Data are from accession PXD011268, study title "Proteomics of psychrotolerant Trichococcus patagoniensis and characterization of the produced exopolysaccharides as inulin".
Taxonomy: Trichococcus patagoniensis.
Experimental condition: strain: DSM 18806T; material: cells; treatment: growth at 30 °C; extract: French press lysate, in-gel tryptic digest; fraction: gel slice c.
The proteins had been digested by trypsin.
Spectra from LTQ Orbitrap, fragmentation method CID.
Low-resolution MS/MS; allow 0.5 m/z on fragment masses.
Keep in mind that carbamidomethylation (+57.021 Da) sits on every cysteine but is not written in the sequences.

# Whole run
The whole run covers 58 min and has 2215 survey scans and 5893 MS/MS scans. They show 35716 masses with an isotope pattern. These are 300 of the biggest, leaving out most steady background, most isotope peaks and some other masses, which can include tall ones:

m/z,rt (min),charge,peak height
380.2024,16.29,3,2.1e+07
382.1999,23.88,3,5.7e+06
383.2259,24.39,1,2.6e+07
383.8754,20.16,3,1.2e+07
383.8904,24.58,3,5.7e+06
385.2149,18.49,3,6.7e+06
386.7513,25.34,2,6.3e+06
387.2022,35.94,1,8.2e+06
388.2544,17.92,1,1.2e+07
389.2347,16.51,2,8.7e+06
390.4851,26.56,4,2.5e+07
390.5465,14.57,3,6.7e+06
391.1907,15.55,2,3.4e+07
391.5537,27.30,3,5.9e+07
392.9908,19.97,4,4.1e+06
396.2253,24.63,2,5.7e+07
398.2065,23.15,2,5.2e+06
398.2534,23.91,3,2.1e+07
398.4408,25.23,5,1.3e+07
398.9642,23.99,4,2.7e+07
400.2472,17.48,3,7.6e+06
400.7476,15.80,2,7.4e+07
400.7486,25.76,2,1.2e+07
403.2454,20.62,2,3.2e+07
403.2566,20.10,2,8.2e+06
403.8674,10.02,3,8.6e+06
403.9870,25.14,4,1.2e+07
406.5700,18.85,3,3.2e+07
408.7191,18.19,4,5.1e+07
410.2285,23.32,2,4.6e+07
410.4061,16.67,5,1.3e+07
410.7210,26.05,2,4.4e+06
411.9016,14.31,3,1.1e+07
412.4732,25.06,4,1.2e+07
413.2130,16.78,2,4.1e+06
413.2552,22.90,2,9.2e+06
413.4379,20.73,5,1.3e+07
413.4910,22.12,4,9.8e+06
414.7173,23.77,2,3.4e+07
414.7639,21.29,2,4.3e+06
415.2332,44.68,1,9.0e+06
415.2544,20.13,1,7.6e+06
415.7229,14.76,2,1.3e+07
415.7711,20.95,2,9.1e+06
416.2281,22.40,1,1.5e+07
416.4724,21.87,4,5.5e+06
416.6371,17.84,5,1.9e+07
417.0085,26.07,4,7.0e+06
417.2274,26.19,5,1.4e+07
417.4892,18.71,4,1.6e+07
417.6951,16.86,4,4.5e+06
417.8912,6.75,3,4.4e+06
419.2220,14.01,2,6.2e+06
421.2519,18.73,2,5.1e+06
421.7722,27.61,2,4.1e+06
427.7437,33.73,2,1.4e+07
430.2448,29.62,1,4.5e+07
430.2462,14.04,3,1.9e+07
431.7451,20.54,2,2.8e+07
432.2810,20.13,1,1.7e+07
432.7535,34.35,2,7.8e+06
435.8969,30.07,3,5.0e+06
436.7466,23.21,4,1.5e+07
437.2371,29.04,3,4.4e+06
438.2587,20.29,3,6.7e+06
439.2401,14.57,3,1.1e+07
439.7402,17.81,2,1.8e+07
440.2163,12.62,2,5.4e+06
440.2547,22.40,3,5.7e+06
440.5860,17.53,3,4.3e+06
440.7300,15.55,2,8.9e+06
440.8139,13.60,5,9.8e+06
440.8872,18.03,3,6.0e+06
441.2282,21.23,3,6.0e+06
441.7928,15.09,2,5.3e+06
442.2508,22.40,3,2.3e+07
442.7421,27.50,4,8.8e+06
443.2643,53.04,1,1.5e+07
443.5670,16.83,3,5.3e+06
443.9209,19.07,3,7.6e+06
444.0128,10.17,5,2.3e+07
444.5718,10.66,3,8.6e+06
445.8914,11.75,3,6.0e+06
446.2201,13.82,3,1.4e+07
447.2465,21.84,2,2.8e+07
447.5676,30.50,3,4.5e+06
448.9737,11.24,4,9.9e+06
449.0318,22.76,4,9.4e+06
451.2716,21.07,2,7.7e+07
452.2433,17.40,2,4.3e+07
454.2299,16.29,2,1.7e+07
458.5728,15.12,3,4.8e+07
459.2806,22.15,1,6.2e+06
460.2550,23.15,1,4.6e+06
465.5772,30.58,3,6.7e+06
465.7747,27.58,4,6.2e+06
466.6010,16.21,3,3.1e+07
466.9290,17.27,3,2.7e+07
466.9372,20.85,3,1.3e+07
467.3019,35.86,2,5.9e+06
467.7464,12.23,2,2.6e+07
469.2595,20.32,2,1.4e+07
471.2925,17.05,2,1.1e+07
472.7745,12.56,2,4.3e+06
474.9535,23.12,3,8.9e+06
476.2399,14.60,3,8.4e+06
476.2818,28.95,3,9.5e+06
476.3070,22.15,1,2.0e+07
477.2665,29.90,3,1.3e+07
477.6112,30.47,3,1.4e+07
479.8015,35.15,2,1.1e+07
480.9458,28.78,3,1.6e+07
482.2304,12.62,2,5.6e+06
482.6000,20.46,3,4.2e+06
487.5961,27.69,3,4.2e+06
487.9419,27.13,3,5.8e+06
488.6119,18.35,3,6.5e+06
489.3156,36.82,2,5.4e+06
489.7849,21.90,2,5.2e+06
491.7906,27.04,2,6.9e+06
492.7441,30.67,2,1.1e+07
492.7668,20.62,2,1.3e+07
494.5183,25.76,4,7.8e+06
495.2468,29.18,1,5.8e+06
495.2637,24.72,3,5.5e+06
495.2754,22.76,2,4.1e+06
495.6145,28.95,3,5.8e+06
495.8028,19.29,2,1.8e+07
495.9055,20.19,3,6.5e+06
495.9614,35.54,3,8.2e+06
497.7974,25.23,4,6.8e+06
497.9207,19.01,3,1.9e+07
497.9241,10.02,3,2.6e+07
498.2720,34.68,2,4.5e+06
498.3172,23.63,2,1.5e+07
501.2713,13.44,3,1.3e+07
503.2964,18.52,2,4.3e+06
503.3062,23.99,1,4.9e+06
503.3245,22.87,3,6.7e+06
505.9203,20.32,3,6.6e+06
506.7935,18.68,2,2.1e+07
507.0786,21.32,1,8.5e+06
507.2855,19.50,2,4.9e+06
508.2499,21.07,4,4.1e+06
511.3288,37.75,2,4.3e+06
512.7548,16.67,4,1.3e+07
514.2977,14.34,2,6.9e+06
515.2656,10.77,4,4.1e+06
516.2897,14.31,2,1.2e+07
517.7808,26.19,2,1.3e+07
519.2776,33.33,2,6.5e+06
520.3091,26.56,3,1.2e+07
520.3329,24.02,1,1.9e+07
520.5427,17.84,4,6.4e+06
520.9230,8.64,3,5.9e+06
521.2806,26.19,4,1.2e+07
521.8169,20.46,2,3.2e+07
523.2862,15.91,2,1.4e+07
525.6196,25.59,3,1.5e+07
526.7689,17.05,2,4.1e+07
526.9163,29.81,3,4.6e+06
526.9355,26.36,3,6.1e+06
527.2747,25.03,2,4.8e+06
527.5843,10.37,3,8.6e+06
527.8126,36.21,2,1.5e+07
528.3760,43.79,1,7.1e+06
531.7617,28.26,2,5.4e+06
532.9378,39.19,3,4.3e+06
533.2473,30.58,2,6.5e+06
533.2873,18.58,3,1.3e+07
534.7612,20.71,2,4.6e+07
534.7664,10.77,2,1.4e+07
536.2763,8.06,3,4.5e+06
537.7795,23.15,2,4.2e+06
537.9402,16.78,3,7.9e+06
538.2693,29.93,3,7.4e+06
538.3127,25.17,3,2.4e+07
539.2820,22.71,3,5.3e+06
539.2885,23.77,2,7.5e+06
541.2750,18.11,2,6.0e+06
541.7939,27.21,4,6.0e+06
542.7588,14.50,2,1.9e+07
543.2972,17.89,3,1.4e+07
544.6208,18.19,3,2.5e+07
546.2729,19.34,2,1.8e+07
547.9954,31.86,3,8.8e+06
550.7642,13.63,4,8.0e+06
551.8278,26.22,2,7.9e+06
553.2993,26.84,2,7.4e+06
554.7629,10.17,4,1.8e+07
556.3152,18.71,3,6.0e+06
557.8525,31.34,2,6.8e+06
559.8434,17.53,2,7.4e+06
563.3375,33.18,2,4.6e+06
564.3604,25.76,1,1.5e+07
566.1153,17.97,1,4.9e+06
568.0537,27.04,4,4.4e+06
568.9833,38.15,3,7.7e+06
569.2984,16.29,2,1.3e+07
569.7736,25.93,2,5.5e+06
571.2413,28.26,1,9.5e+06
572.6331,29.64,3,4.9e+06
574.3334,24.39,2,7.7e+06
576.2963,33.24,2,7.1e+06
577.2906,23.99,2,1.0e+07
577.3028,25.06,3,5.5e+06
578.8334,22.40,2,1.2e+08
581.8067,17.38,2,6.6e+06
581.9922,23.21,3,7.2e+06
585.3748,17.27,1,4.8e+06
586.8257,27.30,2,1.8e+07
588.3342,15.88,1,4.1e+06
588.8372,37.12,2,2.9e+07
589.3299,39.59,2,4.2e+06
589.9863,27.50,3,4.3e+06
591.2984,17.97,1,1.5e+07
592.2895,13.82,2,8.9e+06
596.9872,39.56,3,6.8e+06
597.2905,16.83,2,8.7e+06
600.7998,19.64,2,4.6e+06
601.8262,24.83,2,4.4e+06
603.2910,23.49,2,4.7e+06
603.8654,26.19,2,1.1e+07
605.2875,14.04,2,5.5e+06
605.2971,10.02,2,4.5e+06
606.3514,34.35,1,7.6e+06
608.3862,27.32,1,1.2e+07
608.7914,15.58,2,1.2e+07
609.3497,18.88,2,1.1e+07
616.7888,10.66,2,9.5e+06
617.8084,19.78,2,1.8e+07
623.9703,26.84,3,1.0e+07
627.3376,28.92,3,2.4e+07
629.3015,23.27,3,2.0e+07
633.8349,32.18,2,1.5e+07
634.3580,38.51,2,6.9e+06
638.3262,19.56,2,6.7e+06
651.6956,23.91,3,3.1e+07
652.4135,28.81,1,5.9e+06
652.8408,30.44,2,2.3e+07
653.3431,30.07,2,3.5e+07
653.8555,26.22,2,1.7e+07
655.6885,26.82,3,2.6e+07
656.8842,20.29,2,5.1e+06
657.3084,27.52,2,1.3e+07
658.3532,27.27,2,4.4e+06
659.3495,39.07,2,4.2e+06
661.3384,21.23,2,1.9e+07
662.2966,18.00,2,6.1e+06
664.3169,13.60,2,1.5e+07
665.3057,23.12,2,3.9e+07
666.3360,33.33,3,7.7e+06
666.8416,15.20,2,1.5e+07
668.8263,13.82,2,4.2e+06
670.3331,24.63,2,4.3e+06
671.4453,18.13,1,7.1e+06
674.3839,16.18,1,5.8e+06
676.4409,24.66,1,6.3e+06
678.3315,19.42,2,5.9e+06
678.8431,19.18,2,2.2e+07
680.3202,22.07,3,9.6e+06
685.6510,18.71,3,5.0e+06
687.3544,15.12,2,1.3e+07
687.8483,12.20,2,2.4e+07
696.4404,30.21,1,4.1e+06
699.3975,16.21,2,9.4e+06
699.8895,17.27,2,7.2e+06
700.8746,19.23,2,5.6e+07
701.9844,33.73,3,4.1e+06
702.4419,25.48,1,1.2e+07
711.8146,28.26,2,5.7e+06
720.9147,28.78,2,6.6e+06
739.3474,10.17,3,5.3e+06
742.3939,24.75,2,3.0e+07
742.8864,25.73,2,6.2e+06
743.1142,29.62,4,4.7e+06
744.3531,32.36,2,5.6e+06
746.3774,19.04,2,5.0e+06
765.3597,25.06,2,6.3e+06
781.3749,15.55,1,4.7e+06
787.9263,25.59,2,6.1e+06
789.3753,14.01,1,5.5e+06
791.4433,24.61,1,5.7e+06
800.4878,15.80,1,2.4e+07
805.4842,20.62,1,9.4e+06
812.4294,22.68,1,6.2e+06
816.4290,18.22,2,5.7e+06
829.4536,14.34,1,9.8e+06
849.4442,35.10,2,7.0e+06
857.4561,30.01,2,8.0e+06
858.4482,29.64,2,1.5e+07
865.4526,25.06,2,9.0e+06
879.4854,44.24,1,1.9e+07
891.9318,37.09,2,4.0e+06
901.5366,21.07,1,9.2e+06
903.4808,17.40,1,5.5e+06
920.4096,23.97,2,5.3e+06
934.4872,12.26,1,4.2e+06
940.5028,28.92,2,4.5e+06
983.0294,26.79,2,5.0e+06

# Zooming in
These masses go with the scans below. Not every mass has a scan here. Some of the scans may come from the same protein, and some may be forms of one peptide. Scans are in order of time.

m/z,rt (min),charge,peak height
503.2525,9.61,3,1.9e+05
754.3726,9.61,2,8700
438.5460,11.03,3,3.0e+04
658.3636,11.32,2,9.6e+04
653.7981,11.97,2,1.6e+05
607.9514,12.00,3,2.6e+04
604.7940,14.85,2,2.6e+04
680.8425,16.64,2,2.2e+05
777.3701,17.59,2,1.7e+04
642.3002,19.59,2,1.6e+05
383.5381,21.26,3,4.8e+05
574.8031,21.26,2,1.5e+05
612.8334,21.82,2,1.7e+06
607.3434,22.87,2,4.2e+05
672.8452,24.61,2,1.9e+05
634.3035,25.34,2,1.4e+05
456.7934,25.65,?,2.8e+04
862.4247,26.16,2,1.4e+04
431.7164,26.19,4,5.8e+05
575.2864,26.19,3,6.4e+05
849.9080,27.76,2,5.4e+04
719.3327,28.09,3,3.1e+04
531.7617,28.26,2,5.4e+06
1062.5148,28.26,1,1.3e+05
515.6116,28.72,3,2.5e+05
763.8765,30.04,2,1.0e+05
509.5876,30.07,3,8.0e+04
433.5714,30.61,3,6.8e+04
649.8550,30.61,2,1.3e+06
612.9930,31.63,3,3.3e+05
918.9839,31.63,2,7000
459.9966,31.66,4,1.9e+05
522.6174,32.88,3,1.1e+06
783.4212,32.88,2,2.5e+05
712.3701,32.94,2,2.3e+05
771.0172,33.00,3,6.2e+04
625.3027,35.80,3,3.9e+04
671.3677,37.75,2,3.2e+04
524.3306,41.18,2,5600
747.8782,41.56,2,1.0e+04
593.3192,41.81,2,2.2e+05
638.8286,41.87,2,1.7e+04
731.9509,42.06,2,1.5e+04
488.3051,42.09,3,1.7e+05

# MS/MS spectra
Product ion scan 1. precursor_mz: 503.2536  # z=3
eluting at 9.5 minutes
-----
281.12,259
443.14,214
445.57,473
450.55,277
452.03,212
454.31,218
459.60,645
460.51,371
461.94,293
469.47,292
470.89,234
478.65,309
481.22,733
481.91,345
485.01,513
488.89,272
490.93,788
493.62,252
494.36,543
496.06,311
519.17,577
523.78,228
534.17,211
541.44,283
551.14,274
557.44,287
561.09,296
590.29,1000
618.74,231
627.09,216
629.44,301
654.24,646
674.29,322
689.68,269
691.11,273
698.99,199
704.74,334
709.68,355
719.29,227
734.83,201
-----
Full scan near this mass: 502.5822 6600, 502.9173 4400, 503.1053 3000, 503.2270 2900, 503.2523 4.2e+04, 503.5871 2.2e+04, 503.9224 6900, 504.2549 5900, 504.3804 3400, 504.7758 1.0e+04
Possible identities: {"VTEKEM(ox)ALAGGNGSK": 0.90}
Fragment matches: b8 2+ = 459.60; y6 = 519.17; b10 2+ = 523.78; y7 = 590.29; y13 2+ = 654.24; y14 2+ = 704.74

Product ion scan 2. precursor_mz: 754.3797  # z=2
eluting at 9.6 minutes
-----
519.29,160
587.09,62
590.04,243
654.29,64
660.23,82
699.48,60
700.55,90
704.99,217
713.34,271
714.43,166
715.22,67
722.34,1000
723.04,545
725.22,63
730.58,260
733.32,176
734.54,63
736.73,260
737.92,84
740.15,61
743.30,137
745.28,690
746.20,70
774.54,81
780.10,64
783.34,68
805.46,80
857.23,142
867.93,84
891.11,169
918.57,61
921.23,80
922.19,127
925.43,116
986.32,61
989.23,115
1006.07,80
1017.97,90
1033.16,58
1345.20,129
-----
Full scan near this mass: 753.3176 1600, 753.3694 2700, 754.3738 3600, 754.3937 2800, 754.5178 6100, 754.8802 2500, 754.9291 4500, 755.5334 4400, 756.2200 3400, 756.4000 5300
The same neutral mass as scan 1, in a different charge state and at about the same time. The peaks in common include that scan's y6, y7, y13 2+ and y14 2+.
Possible identities: {"VTEKEM(ox)ALAGGNGSK": 0.99}
Fragment matches: y6 = 519.29; b5 = 587.09; y7 = 590.04; y13 2+ = 654.29; y14 2+ = 704.99; p-H2O 2+ = 745.28; y10 = 921.23; b9 = 989.23; y11-NH3 = 1033.16

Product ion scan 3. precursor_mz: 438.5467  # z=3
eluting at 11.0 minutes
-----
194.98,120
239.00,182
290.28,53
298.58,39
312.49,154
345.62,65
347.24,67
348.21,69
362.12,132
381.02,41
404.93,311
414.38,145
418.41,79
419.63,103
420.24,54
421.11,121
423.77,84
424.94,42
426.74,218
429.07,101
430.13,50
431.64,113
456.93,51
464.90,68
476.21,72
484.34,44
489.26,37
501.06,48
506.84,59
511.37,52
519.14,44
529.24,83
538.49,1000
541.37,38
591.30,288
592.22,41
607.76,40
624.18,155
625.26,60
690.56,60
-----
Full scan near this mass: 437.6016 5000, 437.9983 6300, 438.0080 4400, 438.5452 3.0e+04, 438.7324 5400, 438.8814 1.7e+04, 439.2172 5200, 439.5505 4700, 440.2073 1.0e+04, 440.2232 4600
Possible identities: {"THFTHVDEATR": 0.99}
Fragment matches: b2 = 239.00; b5 2+ = 312.49; y3 = 347.24; b6 2+ = 362.12; y10 3+ = 404.93; y7 2+ = 414.38; b7 2+ = 419.63; y8 2+ = 464.90; y4 = 476.21; b8 2+ = 484.34; y9-H2O 2+ = 529.24; y9 2+ = 538.49; y5 = 591.30; y5 iso1 = 592.22; b5 = 624.18; b5 iso1 = 625.26

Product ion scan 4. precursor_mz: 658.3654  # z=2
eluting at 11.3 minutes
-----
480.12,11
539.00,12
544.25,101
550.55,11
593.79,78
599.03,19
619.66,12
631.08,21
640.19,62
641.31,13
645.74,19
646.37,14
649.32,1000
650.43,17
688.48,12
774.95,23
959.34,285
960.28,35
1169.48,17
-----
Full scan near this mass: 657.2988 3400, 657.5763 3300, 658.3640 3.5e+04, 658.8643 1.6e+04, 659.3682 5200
Possible identities: {"EVKPSSGTVQVGK": 0.99}
Fragment matches: y11 2+ = 544.25; y12 2+ = 593.79; y6 = 631.08; p-H2O 2+ = 649.32; y10 = 959.34; y10 iso1 = 960.28

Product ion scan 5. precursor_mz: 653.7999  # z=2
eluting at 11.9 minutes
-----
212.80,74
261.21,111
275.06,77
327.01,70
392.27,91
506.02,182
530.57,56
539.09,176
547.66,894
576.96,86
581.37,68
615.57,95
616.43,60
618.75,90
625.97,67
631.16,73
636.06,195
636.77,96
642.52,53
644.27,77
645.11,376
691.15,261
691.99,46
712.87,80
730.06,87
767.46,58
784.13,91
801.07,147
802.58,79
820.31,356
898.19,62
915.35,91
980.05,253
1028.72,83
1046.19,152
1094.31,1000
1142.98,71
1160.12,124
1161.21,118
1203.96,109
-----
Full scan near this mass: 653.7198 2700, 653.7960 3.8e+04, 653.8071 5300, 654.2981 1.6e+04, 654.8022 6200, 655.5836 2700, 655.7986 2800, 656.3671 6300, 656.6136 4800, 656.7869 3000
Possible identities: {"LVNCENANMNK": 0.99}
Fragment matches: b2 = 212.80; y2 = 261.21; b3 = 327.01; y3 = 392.27; y4 = 506.02; y9 2+ = 547.66; y5 = 576.96; y6 = 691.15; y6 iso1 = 691.99; b6 = 730.06; b7-NH3 = 784.13; b7 = 801.07; y7 = 820.31; b8-NH3 = 898.19; b8 = 915.35; y8 = 980.05; b9 = 1046.19; y9 = 1094.31; b10 = 1160.12

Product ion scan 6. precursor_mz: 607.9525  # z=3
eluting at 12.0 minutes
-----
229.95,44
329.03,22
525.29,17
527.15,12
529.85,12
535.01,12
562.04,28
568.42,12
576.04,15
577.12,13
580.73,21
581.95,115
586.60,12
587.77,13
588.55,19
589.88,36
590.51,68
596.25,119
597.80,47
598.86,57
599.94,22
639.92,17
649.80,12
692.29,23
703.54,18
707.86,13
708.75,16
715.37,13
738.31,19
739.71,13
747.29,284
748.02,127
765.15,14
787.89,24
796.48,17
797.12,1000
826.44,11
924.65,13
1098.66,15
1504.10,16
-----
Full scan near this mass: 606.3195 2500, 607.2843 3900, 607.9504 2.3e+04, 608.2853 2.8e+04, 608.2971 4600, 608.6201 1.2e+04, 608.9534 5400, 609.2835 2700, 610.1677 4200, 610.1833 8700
Possible identities: {"TQVSEDIM(ox)NNNQKER": 0.90}
Fragment matches: b2 = 229.95; b3 = 329.03; y9 2+ = 581.95; y12 2+ = 747.29; y13-H2O 2+ = 787.89; y13 2+ = 797.12

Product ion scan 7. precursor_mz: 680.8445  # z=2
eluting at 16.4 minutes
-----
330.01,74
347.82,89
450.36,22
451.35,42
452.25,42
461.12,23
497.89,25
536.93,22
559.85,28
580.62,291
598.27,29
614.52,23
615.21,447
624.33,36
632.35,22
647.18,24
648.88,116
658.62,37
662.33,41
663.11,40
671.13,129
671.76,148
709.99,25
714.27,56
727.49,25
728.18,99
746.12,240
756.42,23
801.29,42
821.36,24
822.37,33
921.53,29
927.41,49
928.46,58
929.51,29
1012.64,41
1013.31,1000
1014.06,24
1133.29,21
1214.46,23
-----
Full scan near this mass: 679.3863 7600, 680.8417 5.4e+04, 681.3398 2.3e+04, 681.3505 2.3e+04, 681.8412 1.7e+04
Possible identities: {"ISM(ox)PDSVPSNVAK": 0.99}
Fragment matches: b3-H2O = 330.01; b3 = 347.82; y11 2+ = 580.62; y6 = 615.21; y12 2+ = 624.33; b6 = 647.18; p-H2O 2+ = 671.76; y7 = 714.27; b7-H2O = 728.18; b7 = 746.12; y8 = 801.29; y10 = 1013.31; b12 = 1214.46

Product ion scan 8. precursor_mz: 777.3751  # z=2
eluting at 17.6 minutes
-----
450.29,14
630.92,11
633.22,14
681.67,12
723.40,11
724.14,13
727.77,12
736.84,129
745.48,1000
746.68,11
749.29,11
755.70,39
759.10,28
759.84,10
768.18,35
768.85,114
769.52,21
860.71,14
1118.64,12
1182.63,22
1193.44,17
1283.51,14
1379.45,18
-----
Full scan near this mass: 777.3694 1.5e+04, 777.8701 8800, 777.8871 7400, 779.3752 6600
Possible identities: {"NRTPM(ox)ELTYAGER": 0.90}
Fragment matches: b6 = 745.48; p-H2O 2+ = 768.18; y10 = 1182.63

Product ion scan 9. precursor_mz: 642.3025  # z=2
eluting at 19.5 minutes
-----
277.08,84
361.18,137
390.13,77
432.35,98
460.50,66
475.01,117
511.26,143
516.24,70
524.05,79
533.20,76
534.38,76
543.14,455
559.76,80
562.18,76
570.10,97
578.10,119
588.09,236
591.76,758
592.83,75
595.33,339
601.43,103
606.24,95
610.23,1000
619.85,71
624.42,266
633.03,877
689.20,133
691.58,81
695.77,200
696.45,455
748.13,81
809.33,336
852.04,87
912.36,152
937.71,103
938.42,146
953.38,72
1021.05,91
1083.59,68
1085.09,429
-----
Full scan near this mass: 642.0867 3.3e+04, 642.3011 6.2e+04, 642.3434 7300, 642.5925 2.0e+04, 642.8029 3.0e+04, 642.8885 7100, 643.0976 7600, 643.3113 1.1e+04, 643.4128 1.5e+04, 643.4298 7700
Possible identities: {"TPM(ox)ELTYAGER": 0.99}
Fragment matches: y3 = 361.18; y4 = 432.35; b4 = 475.01; y9-H2O 2+ = 534.38; y9 2+ = 543.14; b5-H2O = 570.10; y5-NH3 = 578.10; b5 = 588.09; y10 2+ = 591.76; y5 = 595.33; p-H2O 2+ = 633.03; b6 = 689.20; y6 = 696.45; y7 = 809.33; y8 = 938.42; y9 = 1085.09

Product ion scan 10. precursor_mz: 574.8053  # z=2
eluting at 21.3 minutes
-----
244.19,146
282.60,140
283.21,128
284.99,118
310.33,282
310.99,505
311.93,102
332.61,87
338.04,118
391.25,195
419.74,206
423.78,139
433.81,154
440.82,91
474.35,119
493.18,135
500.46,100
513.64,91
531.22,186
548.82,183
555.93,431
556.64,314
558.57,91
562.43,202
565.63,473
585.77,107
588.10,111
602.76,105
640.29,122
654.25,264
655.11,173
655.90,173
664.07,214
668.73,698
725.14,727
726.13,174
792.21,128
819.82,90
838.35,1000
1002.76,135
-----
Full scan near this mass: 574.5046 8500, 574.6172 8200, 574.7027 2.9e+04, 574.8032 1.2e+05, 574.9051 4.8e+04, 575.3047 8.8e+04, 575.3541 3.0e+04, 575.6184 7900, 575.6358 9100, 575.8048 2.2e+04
Possible identities: {"YFIAYSKEK": 0.85}
Fragment matches: a2 = 283.21; b2 = 310.99; y7 2+ = 419.74; p-H2O 2+ = 565.63; b5-H2O = 640.29; y5 = 654.25; y6 = 725.14; y6 iso1 = 726.13; y7 = 838.35

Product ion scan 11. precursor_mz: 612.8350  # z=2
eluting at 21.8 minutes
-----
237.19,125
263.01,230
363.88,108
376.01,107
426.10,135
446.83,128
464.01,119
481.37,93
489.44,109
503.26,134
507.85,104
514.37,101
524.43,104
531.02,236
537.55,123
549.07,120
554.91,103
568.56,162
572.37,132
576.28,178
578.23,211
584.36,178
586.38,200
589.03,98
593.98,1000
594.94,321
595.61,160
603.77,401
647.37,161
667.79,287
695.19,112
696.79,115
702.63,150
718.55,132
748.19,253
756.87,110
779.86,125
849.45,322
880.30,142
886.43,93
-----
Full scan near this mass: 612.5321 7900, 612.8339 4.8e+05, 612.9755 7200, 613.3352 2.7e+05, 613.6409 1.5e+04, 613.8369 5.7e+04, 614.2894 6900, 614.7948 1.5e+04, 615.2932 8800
Possible identities: {"YVLTTSQSGIR": 0.99}
Fragment matches: b2 = 263.01; b3 = 376.01; b5 = 578.23; p-H2O 2+ = 603.77; y6 or b6-H2O = 647.37; y7 = 748.19; y8 = 849.45; b8 = 880.30

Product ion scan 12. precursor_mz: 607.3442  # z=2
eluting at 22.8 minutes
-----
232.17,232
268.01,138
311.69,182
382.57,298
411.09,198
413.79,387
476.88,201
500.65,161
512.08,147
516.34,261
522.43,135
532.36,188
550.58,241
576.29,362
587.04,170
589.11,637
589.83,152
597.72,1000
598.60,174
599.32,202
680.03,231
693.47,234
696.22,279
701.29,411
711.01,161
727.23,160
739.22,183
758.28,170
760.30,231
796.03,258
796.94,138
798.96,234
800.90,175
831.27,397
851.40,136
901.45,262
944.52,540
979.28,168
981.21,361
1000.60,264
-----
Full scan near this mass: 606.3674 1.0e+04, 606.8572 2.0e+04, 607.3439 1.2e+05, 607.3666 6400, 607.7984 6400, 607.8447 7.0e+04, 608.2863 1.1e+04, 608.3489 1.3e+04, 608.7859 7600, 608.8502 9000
Possible identities: unidentified

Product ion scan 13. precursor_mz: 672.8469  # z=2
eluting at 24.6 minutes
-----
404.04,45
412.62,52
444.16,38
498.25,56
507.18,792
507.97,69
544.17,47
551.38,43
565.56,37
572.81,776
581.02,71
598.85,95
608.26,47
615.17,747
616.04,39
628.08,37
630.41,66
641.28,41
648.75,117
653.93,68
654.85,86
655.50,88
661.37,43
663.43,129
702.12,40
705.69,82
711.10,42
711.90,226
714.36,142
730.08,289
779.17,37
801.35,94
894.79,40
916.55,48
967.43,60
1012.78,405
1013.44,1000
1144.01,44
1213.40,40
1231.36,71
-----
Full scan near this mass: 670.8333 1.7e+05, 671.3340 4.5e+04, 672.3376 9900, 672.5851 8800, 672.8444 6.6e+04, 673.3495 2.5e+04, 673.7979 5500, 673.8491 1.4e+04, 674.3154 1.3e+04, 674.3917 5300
Against scan 7, the neutral mass is about 16.00 Da lighter. The peaks in common include scan 7's y6, y7, y8 and y10. Moved by the same mass, divided by the ion's charge: scan 7's b7 to 730.08, y11 2+ to 572.81.
Possible identities: {"ISMPDSVPSNVAK": 0.99}
Fragment matches: y10 2+ = 507.18; b5 = 544.17; y11 2+ = 572.81; y6 = 615.17; y6 iso1 = 616.04; p-H2O 2+ = 663.43; y7 = 714.36; b7 = 730.08; y8 = 801.35; y9 = 916.55; y10 = 1013.44; y12-H2O = 1213.40

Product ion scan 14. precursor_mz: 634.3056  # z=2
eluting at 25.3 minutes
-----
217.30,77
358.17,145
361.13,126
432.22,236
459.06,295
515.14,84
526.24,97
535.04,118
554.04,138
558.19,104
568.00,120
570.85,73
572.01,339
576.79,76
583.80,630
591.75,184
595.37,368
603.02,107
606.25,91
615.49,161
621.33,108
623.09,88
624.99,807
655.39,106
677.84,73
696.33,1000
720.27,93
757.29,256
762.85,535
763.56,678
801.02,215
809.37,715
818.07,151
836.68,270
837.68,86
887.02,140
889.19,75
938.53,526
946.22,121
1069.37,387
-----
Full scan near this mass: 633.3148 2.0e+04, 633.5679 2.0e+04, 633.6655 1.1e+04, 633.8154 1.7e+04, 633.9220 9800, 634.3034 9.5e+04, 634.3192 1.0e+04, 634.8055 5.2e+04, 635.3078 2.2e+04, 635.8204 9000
Relative to scan 9, the neutral mass is about 15.99 Da lighter. Shared peaks include that scan's y3, y4, y5, y6, y7 and y8. Moved by the same mass, divided by the ion's charge: that scan's b4 to 459.06, b5 to 572.01, y9 to 1069.37, y10 2+ to 583.80.
Possible identities: {"TPMELTYAGER": 0.99}
Fragment matches: y3 = 361.13; y4 = 432.22; b4 = 459.06; b5 = 572.01; y10 2+ = 583.80; y5 = 595.37; p-H2O 2+ = 624.99; b6-H2O = 655.39; y6 = 696.33; y7 = 809.37; b8-H2O = 889.19; y8 = 938.53; y9 = 1069.37

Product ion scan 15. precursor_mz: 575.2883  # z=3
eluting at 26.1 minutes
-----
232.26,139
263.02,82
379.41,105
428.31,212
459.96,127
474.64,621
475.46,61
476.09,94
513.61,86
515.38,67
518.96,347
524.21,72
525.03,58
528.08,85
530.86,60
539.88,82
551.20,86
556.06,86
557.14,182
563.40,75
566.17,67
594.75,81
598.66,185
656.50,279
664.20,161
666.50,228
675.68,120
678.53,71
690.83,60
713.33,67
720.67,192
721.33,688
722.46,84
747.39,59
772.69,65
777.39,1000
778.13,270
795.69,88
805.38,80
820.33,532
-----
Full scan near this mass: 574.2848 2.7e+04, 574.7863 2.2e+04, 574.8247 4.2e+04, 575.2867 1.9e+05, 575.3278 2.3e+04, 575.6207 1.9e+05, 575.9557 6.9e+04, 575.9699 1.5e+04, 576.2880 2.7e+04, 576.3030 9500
Possible identities: {"GILEDYDRCKLEGR": 0.99}
Fragment matches: y2 = 232.26; y7 2+ = 459.96; y4 = 474.64; y4 iso1 = 475.46; y12 3+ = 518.96; y10 2+ = 656.50; y11 2+ = 721.33; y12 2+ = 777.39

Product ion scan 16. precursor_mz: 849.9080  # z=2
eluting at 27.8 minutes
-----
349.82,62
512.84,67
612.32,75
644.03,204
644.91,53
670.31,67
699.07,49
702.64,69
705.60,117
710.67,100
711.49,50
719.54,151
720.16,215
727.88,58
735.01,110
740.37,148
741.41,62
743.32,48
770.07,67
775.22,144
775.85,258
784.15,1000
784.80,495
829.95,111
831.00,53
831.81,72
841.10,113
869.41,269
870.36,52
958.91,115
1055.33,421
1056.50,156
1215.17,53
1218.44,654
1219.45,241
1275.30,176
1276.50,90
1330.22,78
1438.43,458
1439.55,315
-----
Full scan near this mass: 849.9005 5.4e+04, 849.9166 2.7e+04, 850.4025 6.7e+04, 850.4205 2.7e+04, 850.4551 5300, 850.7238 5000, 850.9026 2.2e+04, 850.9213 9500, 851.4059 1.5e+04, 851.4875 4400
Possible identities: {"IVRDQQEGEYGYEI": 0.99}
Fragment matches: b5 = 612.32; y5 = 644.03; y5 iso1 = 644.91; b12 2+ = 719.54; b6 = 740.37; b6 iso1 = 741.41; b13 2+ or y13-H2O 2+ = 784.15; y7 = 829.95; y7 iso1 = 831.00; b7 = 869.41; b7 iso1 = 870.36; y8 = 958.91; b9 = 1055.33; b9 iso1 = 1056.50; y10 = 1215.17; b10 = 1218.44; b10 iso1 = 1219.45; b11 = 1275.30; b11 iso1 = 1276.50; y11 = 1330.22; b12 = 1438.43; b12 iso1 = 1439.55

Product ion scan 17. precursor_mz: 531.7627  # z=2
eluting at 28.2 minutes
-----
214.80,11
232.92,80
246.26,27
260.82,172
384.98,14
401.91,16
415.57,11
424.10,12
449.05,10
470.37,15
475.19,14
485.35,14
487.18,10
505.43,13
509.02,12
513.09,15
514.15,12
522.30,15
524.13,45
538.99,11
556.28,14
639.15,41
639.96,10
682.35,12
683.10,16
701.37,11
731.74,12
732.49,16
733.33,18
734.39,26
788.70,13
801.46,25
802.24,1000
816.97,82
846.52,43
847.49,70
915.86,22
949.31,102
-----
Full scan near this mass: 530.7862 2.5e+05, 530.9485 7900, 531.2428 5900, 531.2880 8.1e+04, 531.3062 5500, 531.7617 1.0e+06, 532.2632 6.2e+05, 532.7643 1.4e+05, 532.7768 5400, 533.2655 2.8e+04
Possible identities: {"IFYDYDVK": 0.99}
Fragment matches: a2 = 232.92; y2 = 246.26; y4 = 524.13; y5 = 639.15; y5 iso1 = 639.96; y6 = 802.24; y7 = 949.31

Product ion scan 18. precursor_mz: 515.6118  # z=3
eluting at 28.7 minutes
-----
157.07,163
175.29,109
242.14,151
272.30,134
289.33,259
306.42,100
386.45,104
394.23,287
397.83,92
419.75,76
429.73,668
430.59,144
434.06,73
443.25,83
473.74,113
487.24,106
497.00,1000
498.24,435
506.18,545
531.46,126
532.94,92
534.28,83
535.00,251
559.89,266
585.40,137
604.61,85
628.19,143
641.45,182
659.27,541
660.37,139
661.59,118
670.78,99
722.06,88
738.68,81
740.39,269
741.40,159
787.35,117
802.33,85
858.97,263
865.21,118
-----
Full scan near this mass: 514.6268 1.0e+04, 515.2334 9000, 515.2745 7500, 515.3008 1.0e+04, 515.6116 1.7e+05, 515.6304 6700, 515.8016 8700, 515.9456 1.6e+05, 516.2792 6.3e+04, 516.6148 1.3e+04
Possible identities: not identified

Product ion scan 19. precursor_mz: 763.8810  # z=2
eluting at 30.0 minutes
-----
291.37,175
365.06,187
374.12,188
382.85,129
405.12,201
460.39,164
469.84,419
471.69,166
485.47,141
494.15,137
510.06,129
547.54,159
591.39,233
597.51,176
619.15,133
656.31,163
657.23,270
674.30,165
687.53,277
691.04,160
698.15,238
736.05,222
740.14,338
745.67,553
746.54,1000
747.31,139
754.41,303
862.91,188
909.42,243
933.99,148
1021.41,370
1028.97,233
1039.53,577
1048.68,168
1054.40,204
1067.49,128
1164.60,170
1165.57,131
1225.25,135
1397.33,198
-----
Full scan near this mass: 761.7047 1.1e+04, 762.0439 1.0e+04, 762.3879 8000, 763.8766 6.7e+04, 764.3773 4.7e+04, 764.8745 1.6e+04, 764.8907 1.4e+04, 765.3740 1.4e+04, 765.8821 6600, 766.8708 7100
Possible identities: {"TLSSVDLAM(ox)IDM(ox)AK": 0.90}
Fragment matches: y3 = 365.06; b7-H2O = 698.15; y6 = 740.14; p-H2O 2+ = 754.41; y9 = 1039.53; y11 = 1225.25

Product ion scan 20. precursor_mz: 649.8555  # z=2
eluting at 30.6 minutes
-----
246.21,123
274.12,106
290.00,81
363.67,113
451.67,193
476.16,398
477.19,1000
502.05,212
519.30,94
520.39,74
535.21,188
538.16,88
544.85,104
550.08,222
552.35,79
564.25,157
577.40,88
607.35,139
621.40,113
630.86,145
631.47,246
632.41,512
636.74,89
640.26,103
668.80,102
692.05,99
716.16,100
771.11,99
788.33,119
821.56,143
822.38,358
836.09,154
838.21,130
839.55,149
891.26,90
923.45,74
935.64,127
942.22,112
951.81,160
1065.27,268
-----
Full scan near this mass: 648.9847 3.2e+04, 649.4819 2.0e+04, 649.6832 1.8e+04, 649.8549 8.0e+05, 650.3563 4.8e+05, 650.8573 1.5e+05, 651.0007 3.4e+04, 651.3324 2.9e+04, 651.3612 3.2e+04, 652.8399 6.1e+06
Possible identities: {"SLYISQPYLSK": 0.99}
Fragment matches: b4 = 477.19; b5 = 564.25; y5 = 607.35; y7 = 822.38

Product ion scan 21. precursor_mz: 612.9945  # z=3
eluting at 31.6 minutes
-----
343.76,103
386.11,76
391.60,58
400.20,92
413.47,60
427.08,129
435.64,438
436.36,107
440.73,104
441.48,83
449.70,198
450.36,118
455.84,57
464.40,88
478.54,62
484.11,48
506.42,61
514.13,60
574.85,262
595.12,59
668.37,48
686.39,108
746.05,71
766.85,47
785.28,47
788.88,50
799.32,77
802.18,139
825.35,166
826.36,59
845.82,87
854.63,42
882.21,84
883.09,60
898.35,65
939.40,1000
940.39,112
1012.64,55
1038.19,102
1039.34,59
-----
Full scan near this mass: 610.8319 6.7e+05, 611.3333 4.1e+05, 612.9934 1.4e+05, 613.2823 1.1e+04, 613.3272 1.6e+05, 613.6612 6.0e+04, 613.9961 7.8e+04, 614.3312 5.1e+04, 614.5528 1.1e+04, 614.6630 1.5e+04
Possible identities: {"DRNKGDLVGGPAFYLSK": 0.99}
Fragment matches: b6 2+ = 343.76; b3 = 386.11; b7 2+ = 400.20; b8-H2O 2+ = 440.73; b8 2+ = 449.70; b4 = 514.13; y16 3+ = 574.85; b14 2+ = 746.05; b7 = 799.32; b15 2+ = 802.18; y7 = 825.35; y7 iso1 = 826.36; b16 2+ = 845.82; b8 = 898.35; y9 = 939.40; y9 iso1 = 940.39

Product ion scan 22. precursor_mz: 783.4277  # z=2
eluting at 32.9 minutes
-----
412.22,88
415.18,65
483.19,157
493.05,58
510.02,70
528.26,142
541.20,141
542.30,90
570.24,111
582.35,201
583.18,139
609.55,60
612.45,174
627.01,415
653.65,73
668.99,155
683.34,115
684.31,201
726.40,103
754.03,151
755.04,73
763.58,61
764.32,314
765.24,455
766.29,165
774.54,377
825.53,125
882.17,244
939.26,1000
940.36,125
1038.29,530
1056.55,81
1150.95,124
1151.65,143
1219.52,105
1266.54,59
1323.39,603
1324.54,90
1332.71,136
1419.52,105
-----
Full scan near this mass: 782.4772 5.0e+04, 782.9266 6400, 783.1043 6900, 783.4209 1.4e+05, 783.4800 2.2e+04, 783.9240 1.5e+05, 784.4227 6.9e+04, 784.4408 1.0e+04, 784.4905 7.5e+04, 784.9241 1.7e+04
Compared with scan 21, the neutral mass is about 271.12 Da lighter. Shared peaks include scan 21's y7 and y9. Moved by the same mass: that scan's b7 to 528.26 (b5 here), b8 to 627.01 (b6 here).
Possible identities: {"NKGDLVGGPAFYLSK": 0.90}
Fragment matches: b4 = 415.18; y4-NH3 = 493.05; b5 = 528.26; b6 = 627.01; b7 = 684.31; y14 2+ = 726.40; p-H2O 2+ = 774.54; y7 = 825.53; y8 = 882.17; y9 = 939.26; y9 iso1 = 940.36; y10 = 1038.29; b11 = 1056.55; y11 = 1151.65; b12 = 1219.52; y12 = 1266.54; y13 = 1323.39; y13 iso1 = 1324.54; b13 = 1332.71; b14 = 1419.52

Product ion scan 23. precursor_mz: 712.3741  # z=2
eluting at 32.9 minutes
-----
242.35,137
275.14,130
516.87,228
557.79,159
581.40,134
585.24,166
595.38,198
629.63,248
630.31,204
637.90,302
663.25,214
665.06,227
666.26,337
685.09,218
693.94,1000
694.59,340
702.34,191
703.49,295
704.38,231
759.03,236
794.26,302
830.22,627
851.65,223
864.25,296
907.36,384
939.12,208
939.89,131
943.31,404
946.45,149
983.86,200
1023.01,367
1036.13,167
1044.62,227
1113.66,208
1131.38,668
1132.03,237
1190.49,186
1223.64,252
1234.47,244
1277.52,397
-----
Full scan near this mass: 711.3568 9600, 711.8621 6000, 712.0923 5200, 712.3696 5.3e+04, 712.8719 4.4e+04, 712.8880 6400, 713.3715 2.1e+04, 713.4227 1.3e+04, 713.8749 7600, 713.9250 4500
Possible identities: {"YESTLAELELQK": 0.99}
Fragment matches: y2 = 275.14; y4 = 516.87; y5 = 630.31; b6 = 665.06; p-H2O 2+ = 703.49; y6 = 759.03; b7 = 794.26; y7 = 830.22; b8 = 907.36; y8 = 943.31; b9 = 1036.13; y9 = 1044.62; y10 = 1131.38; b11 = 1277.52

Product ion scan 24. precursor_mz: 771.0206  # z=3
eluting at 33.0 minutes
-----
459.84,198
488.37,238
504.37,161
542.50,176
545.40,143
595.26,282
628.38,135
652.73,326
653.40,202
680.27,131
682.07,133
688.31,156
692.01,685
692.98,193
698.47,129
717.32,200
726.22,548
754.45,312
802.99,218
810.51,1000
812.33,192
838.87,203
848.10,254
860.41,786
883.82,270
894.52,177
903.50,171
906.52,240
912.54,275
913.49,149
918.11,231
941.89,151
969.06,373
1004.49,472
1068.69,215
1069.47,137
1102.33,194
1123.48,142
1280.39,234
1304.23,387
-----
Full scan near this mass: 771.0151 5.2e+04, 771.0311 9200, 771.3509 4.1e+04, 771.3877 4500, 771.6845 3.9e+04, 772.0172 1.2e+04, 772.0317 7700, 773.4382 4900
Possible identities: {"SDKDVM(ox)PELASDFGDAELAER": 0.99}
Fragment matches: b8 2+ = 459.84; y9 2+ = 504.37; b10-H2O 2+ = 542.50; b11 2+ = 595.26; b12 2+ = 652.73; y6 or y13-H2O 2+ = 688.31; b6 = 692.01; b6 iso1 = 692.98; b13-H2O 2+ = 717.32; b13 2+ = 726.22; b14 2+ = 754.45; y7 or b15-H2O 2+ = 802.99; y15 2+ = 810.51; b15 2+ = 812.33; b16-H2O 2+ = 838.87; b16 2+ = 848.10; y8 = 860.41; y16 2+ = 883.82; b17 2+ = 912.54; b8 = 918.11; b18 2+ = 969.06; b19 2+ = 1004.49; b20 2+ = 1068.69; b10 = 1102.33; y12 = 1280.39; b12 = 1304.23

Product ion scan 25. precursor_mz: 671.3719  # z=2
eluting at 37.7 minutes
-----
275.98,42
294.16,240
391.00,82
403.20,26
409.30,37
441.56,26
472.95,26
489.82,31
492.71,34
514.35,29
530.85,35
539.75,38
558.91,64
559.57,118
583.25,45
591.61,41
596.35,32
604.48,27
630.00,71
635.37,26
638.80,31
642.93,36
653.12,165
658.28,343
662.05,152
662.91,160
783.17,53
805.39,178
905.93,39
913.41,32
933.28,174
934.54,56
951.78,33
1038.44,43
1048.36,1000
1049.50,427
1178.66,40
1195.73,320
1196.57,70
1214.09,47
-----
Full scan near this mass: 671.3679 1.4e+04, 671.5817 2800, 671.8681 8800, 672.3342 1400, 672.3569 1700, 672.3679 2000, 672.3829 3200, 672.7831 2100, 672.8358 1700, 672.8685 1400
Possible identities: {"RFVGVVFQDFK": 0.99}
Fragment matches: y2 = 294.16; y3-H2O = 391.00; b3 = 403.20; y3 = 409.30; y7 2+ = 441.56; b6 = 658.28; p-H2O 2+ = 662.05; y6 = 783.17; b7 = 805.39; b8 = 933.28; y9 = 1038.44; b9 = 1048.36; b9 iso1 = 1049.50; b10-NH3 = 1178.66; b10 = 1195.73; b10 iso1 = 1196.57

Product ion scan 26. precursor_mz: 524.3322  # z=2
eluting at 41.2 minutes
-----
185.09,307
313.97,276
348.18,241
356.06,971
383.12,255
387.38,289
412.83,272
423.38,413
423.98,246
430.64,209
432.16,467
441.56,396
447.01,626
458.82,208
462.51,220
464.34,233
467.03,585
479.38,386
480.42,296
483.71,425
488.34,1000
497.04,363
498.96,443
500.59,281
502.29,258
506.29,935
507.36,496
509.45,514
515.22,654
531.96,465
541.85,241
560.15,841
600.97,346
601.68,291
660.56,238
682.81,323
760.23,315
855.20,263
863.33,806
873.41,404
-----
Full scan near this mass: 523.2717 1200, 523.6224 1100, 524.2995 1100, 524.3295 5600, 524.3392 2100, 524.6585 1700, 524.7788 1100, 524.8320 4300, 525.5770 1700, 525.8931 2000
Possible identities: {"LAYVLTVLR": 0.99}
Fragment matches: b2 = 185.09; b3 = 348.18; y3 = 387.38; y7 2+ = 432.16; b4 = 447.01; y8-H2O 2+ = 458.82; y4 = 488.34; p-H2O 2+ = 515.22; b5 = 560.15; y5 = 600.97; b7 = 760.23; y7 = 863.33; b8 = 873.41

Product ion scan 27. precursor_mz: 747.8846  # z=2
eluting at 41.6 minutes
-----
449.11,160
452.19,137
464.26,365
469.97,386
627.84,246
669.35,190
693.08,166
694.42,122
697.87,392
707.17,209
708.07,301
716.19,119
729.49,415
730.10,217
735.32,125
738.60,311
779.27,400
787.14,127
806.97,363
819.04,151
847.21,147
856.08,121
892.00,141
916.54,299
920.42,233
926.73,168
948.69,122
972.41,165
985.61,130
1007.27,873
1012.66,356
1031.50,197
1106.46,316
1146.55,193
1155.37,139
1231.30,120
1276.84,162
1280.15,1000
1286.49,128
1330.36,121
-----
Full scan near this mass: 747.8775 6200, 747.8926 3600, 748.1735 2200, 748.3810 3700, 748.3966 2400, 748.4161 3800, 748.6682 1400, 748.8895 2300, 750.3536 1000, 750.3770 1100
Possible identities: {"TLSSVDLAMIDMAK": 0.99}
Fragment matches: y4 = 464.26; y6 = 708.07; b7 = 716.19; p-H2O 2+ = 738.60; y7 = 779.27; b8 = 787.14; y9 = 1007.27; b10 = 1031.50; y10 = 1106.46; b11 = 1146.55

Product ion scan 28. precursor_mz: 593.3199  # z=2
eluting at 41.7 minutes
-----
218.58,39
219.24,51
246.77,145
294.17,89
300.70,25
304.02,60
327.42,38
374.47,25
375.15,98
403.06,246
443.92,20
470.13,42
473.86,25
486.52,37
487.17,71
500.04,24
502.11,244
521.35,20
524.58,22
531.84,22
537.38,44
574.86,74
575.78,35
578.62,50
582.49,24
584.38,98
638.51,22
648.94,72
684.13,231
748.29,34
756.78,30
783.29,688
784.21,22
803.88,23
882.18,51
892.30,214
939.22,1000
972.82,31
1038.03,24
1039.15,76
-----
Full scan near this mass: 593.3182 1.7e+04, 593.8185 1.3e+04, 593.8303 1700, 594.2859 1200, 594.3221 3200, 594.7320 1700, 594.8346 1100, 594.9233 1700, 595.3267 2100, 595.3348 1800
Relative to scan 25, the neutral mass is about 156.10 Da lighter. The peaks in common include that scan's y2 and y6. Moved by the same mass: that scan's b3 to 246.77 (b2 here), b6 to 502.11 (b5 here), b9 to 892.30 (b8 here), b10 to 1039.15 (b9 here), y9 to 882.18 (y7 here).
Possible identities: {"FVGVVFQDFK": 0.99}
Fragment matches: b2 = 246.77; y2 = 294.17; b3 = 304.02; a4 = 375.15; b4 = 403.06; y8 2+ = 470.13; b5 = 502.11; p-H2O 2+ = 584.38; y5 = 684.13; y6 = 783.29; y6 iso1 = 784.21; y7 = 882.18; b8 = 892.30; y8 = 939.22; b9 = 1039.15

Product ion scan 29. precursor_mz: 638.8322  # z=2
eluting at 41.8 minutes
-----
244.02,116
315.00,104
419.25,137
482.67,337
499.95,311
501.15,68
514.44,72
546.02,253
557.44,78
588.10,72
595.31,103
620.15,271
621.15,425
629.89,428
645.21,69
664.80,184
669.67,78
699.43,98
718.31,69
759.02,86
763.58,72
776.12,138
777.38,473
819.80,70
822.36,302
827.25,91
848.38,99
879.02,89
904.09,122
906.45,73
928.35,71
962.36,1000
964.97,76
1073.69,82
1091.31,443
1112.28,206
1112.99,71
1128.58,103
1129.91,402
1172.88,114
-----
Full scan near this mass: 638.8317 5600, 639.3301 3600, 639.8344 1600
Possible identities: {"NAENAFEQLLK": 0.99}
Fragment matches: b3 = 315.00; b5 = 499.95; y9 2+ = 546.02; p-H2O 2+ = 629.89; b7-NH3 = 759.02; b7 = 776.12; y6 = 777.38; y7 = 848.38; b8 = 904.09; y8 = 962.36; y9 = 1091.31; b10-H2O = 1112.28

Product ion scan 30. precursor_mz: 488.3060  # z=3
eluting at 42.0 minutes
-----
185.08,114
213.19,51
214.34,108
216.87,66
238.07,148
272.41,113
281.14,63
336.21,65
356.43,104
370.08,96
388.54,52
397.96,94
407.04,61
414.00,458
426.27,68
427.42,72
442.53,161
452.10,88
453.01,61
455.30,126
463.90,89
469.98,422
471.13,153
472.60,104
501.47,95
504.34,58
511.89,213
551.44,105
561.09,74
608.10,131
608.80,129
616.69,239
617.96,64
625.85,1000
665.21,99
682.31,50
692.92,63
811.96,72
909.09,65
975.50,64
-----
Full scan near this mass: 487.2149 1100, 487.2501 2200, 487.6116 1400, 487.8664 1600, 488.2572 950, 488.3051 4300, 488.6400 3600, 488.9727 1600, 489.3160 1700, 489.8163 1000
Possible identities: {"VLEVLDLVGLKHK": 0.99}
Fragment matches: a2 = 185.08; b2 = 213.19; y7 2+ = 397.96; y8 2+ = 455.30; b9 2+ = 469.98; y9 2+ = 511.89; y11 2+ = 625.85; y12 2+ = 682.31

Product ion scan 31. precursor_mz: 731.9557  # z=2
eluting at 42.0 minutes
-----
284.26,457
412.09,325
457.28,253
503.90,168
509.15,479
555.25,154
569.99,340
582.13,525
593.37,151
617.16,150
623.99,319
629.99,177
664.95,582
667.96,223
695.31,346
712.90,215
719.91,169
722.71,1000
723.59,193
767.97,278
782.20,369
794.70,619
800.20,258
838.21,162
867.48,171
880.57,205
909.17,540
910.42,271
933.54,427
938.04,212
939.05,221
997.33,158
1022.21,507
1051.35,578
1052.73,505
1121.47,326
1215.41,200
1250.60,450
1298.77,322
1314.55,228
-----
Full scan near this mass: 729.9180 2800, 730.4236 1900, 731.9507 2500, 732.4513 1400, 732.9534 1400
Possible identities: {"VLEVLDLVGLKHK": 0.99}
Fragment matches: y3 = 412.09; y5 = 582.13; p-H2O 2+ = 722.71; b7 = 782.20; y8 = 909.17; y9 = 1022.21; b10 = 1051.35; y10 = 1121.47; y11 = 1250.60

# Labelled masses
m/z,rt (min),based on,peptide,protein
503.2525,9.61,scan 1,VTEKEM(ox)ALAGGNGSK,proB
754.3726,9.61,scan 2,VTEKEM(ox)ALAGGNGSK,proB
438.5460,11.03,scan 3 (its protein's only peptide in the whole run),THFTHVDEATR,Tagatose-6-phosphate kinase (A0A2T5I895) (rests on one peptide)
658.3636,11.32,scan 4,EVKPSSGTVQVGK,ftsE
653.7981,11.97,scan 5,LVNCENANMNK,whiA
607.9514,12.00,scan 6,TQVSEDIM(ox)NNNQKER,whiA
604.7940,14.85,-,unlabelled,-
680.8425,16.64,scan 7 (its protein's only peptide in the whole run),ISM(ox)PDSVPSNVAK,Permease IIC component (A0A2T5IDA7) (rests on one peptide)
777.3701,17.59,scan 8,NRTPM(ox)ELTYAGER,LysR family transcriptional regulator (A0A2T5I9I6)
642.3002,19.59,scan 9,TPM(ox)ELTYAGER,LysR family transcriptional regulator (A0A2T5I9I6)
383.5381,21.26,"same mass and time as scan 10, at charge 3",YFIAYSKEK,LysR family transcriptional regulator (A0A2T5I9I6)
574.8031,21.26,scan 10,YFIAYSKEK,LysR family transcriptional regulator (A0A2T5I9I6)
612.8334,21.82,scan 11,YVLTTSQSGIR,LysR family transcriptional regulator (A0A2T5I9I6)
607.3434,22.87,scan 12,unlabelled,-
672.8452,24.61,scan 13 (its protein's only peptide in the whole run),ISMPDSVPSNVAK,Permease IIC component (A0A2T5IDA7) (rests on one peptide)
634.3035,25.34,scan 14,TPMELTYAGER,LysR family transcriptional regulator (A0A2T5I9I6)
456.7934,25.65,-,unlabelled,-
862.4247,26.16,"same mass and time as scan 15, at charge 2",GILEDYDRCKLEGR,AGCS family alanine or glycine:cation symporter (A0A2T5INT9)
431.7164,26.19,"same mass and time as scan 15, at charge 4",GILEDYDRCKLEGR,AGCS family alanine or glycine:cation symporter (A0A2T5INT9)
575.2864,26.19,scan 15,GILEDYDRCKLEGR,AGCS family alanine or glycine:cation symporter (A0A2T5INT9)
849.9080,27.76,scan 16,IVRDQQEGEYGYEI,ftsE
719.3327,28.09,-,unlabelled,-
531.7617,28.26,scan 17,IFYDYDVK,AGCS family alanine or glycine:cation symporter (A0A2T5INT9)
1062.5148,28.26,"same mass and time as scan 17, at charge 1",IFYDYDVK,AGCS family alanine or glycine:cation symporter (A0A2T5INT9)
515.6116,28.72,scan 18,unlabelled,-
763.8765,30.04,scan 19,TLSSVDLAM(ox)IDM(ox)AK,LysR family transcriptional regulator (A0A2T5I9I6)
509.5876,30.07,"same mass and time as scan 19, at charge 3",TLSSVDLAM(ox)IDM(ox)AK,LysR family transcriptional regulator (A0A2T5I9I6)
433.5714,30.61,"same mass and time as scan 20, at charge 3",SLYISQPYLSK,LysR family transcriptional regulator (A0A2T5I9I6)
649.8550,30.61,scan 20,SLYISQPYLSK,LysR family transcriptional regulator (A0A2T5I9I6)
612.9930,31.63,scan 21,DRNKGDLVGGPAFYLSK,AGCS family alanine or glycine:cation symporter (A0A2T5INT9)
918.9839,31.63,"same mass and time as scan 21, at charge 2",DRNKGDLVGGPAFYLSK,AGCS family alanine or glycine:cation symporter (A0A2T5INT9)
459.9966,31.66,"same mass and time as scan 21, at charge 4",DRNKGDLVGGPAFYLSK,AGCS family alanine or glycine:cation symporter (A0A2T5INT9)
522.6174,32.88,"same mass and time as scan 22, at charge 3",NKGDLVGGPAFYLSK,AGCS family alanine or glycine:cation symporter (A0A2T5INT9)
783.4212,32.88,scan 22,NKGDLVGGPAFYLSK,AGCS family alanine or glycine:cation symporter (A0A2T5INT9)
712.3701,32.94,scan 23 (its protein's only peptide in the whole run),YESTLAELELQK,YceG-like family protein (A0A2T5ILE5) (rests on one peptide)
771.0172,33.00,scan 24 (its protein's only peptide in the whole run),SDKDVM(ox)PELASDFGDAELAER,HAD superfamily hydrolase (TIGR01509 family)/HAD superfamily hydrolase (TIGR01549 family) (A0A2T5IR54) (rests on one peptide)
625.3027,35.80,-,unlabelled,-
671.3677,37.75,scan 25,RFVGVVFQDFK,ftsE
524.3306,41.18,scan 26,LAYVLTVLR,proB
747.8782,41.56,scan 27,TLSSVDLAMIDMAK,LysR family transcriptional regulator (A0A2T5I9I6)
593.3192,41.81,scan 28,FVGVVFQDFK,ftsE
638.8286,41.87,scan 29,NAENAFEQLLK,proB
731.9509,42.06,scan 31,VLEVLDLVGLKHK,ftsE
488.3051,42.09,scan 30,VLEVLDLVGLKHK,ftsE

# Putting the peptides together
- Scans 1, 2, 26 and 29: 3 peptides of Glutamate 5-kinase (proB, A0A2T5IFU8). These scans cover residues 38-46, 123-133 and 205-219 of its 271 residues.
- Scans 4, 16, 25, 28, 30 and 31: 5 peptides of Cell division ATP-binding protein FtsE (ftsE, A0A2T5IMJ0). These scans cover residues 51-63, 79-89, 118-130 and 215-228 of its 228 residues.
- Scans 5 and 6: 2 peptides of Probable cell division protein WhiA (whiA, A0A2T5IMF3). These scans cover residues 110-124 and 222-232 of its 313 residues.
- Scans 8, 9, 10, 11, 14, 19, 20 and 27: 6 peptides of LysR family transcriptional regulator (C8U37_12821, A0A2T5I9I6). These scans cover residues 26-36, 53-65, 200-210 and 277-299 of its 309 residues.
- Scans 15, 17, 21 and 22: 4 peptides of AGCS family alanine or glycine:cation symporter (C8U37_104116, A0A2T5INT9). These scans cover residues 128-144 and 440-461 of its 461 residues.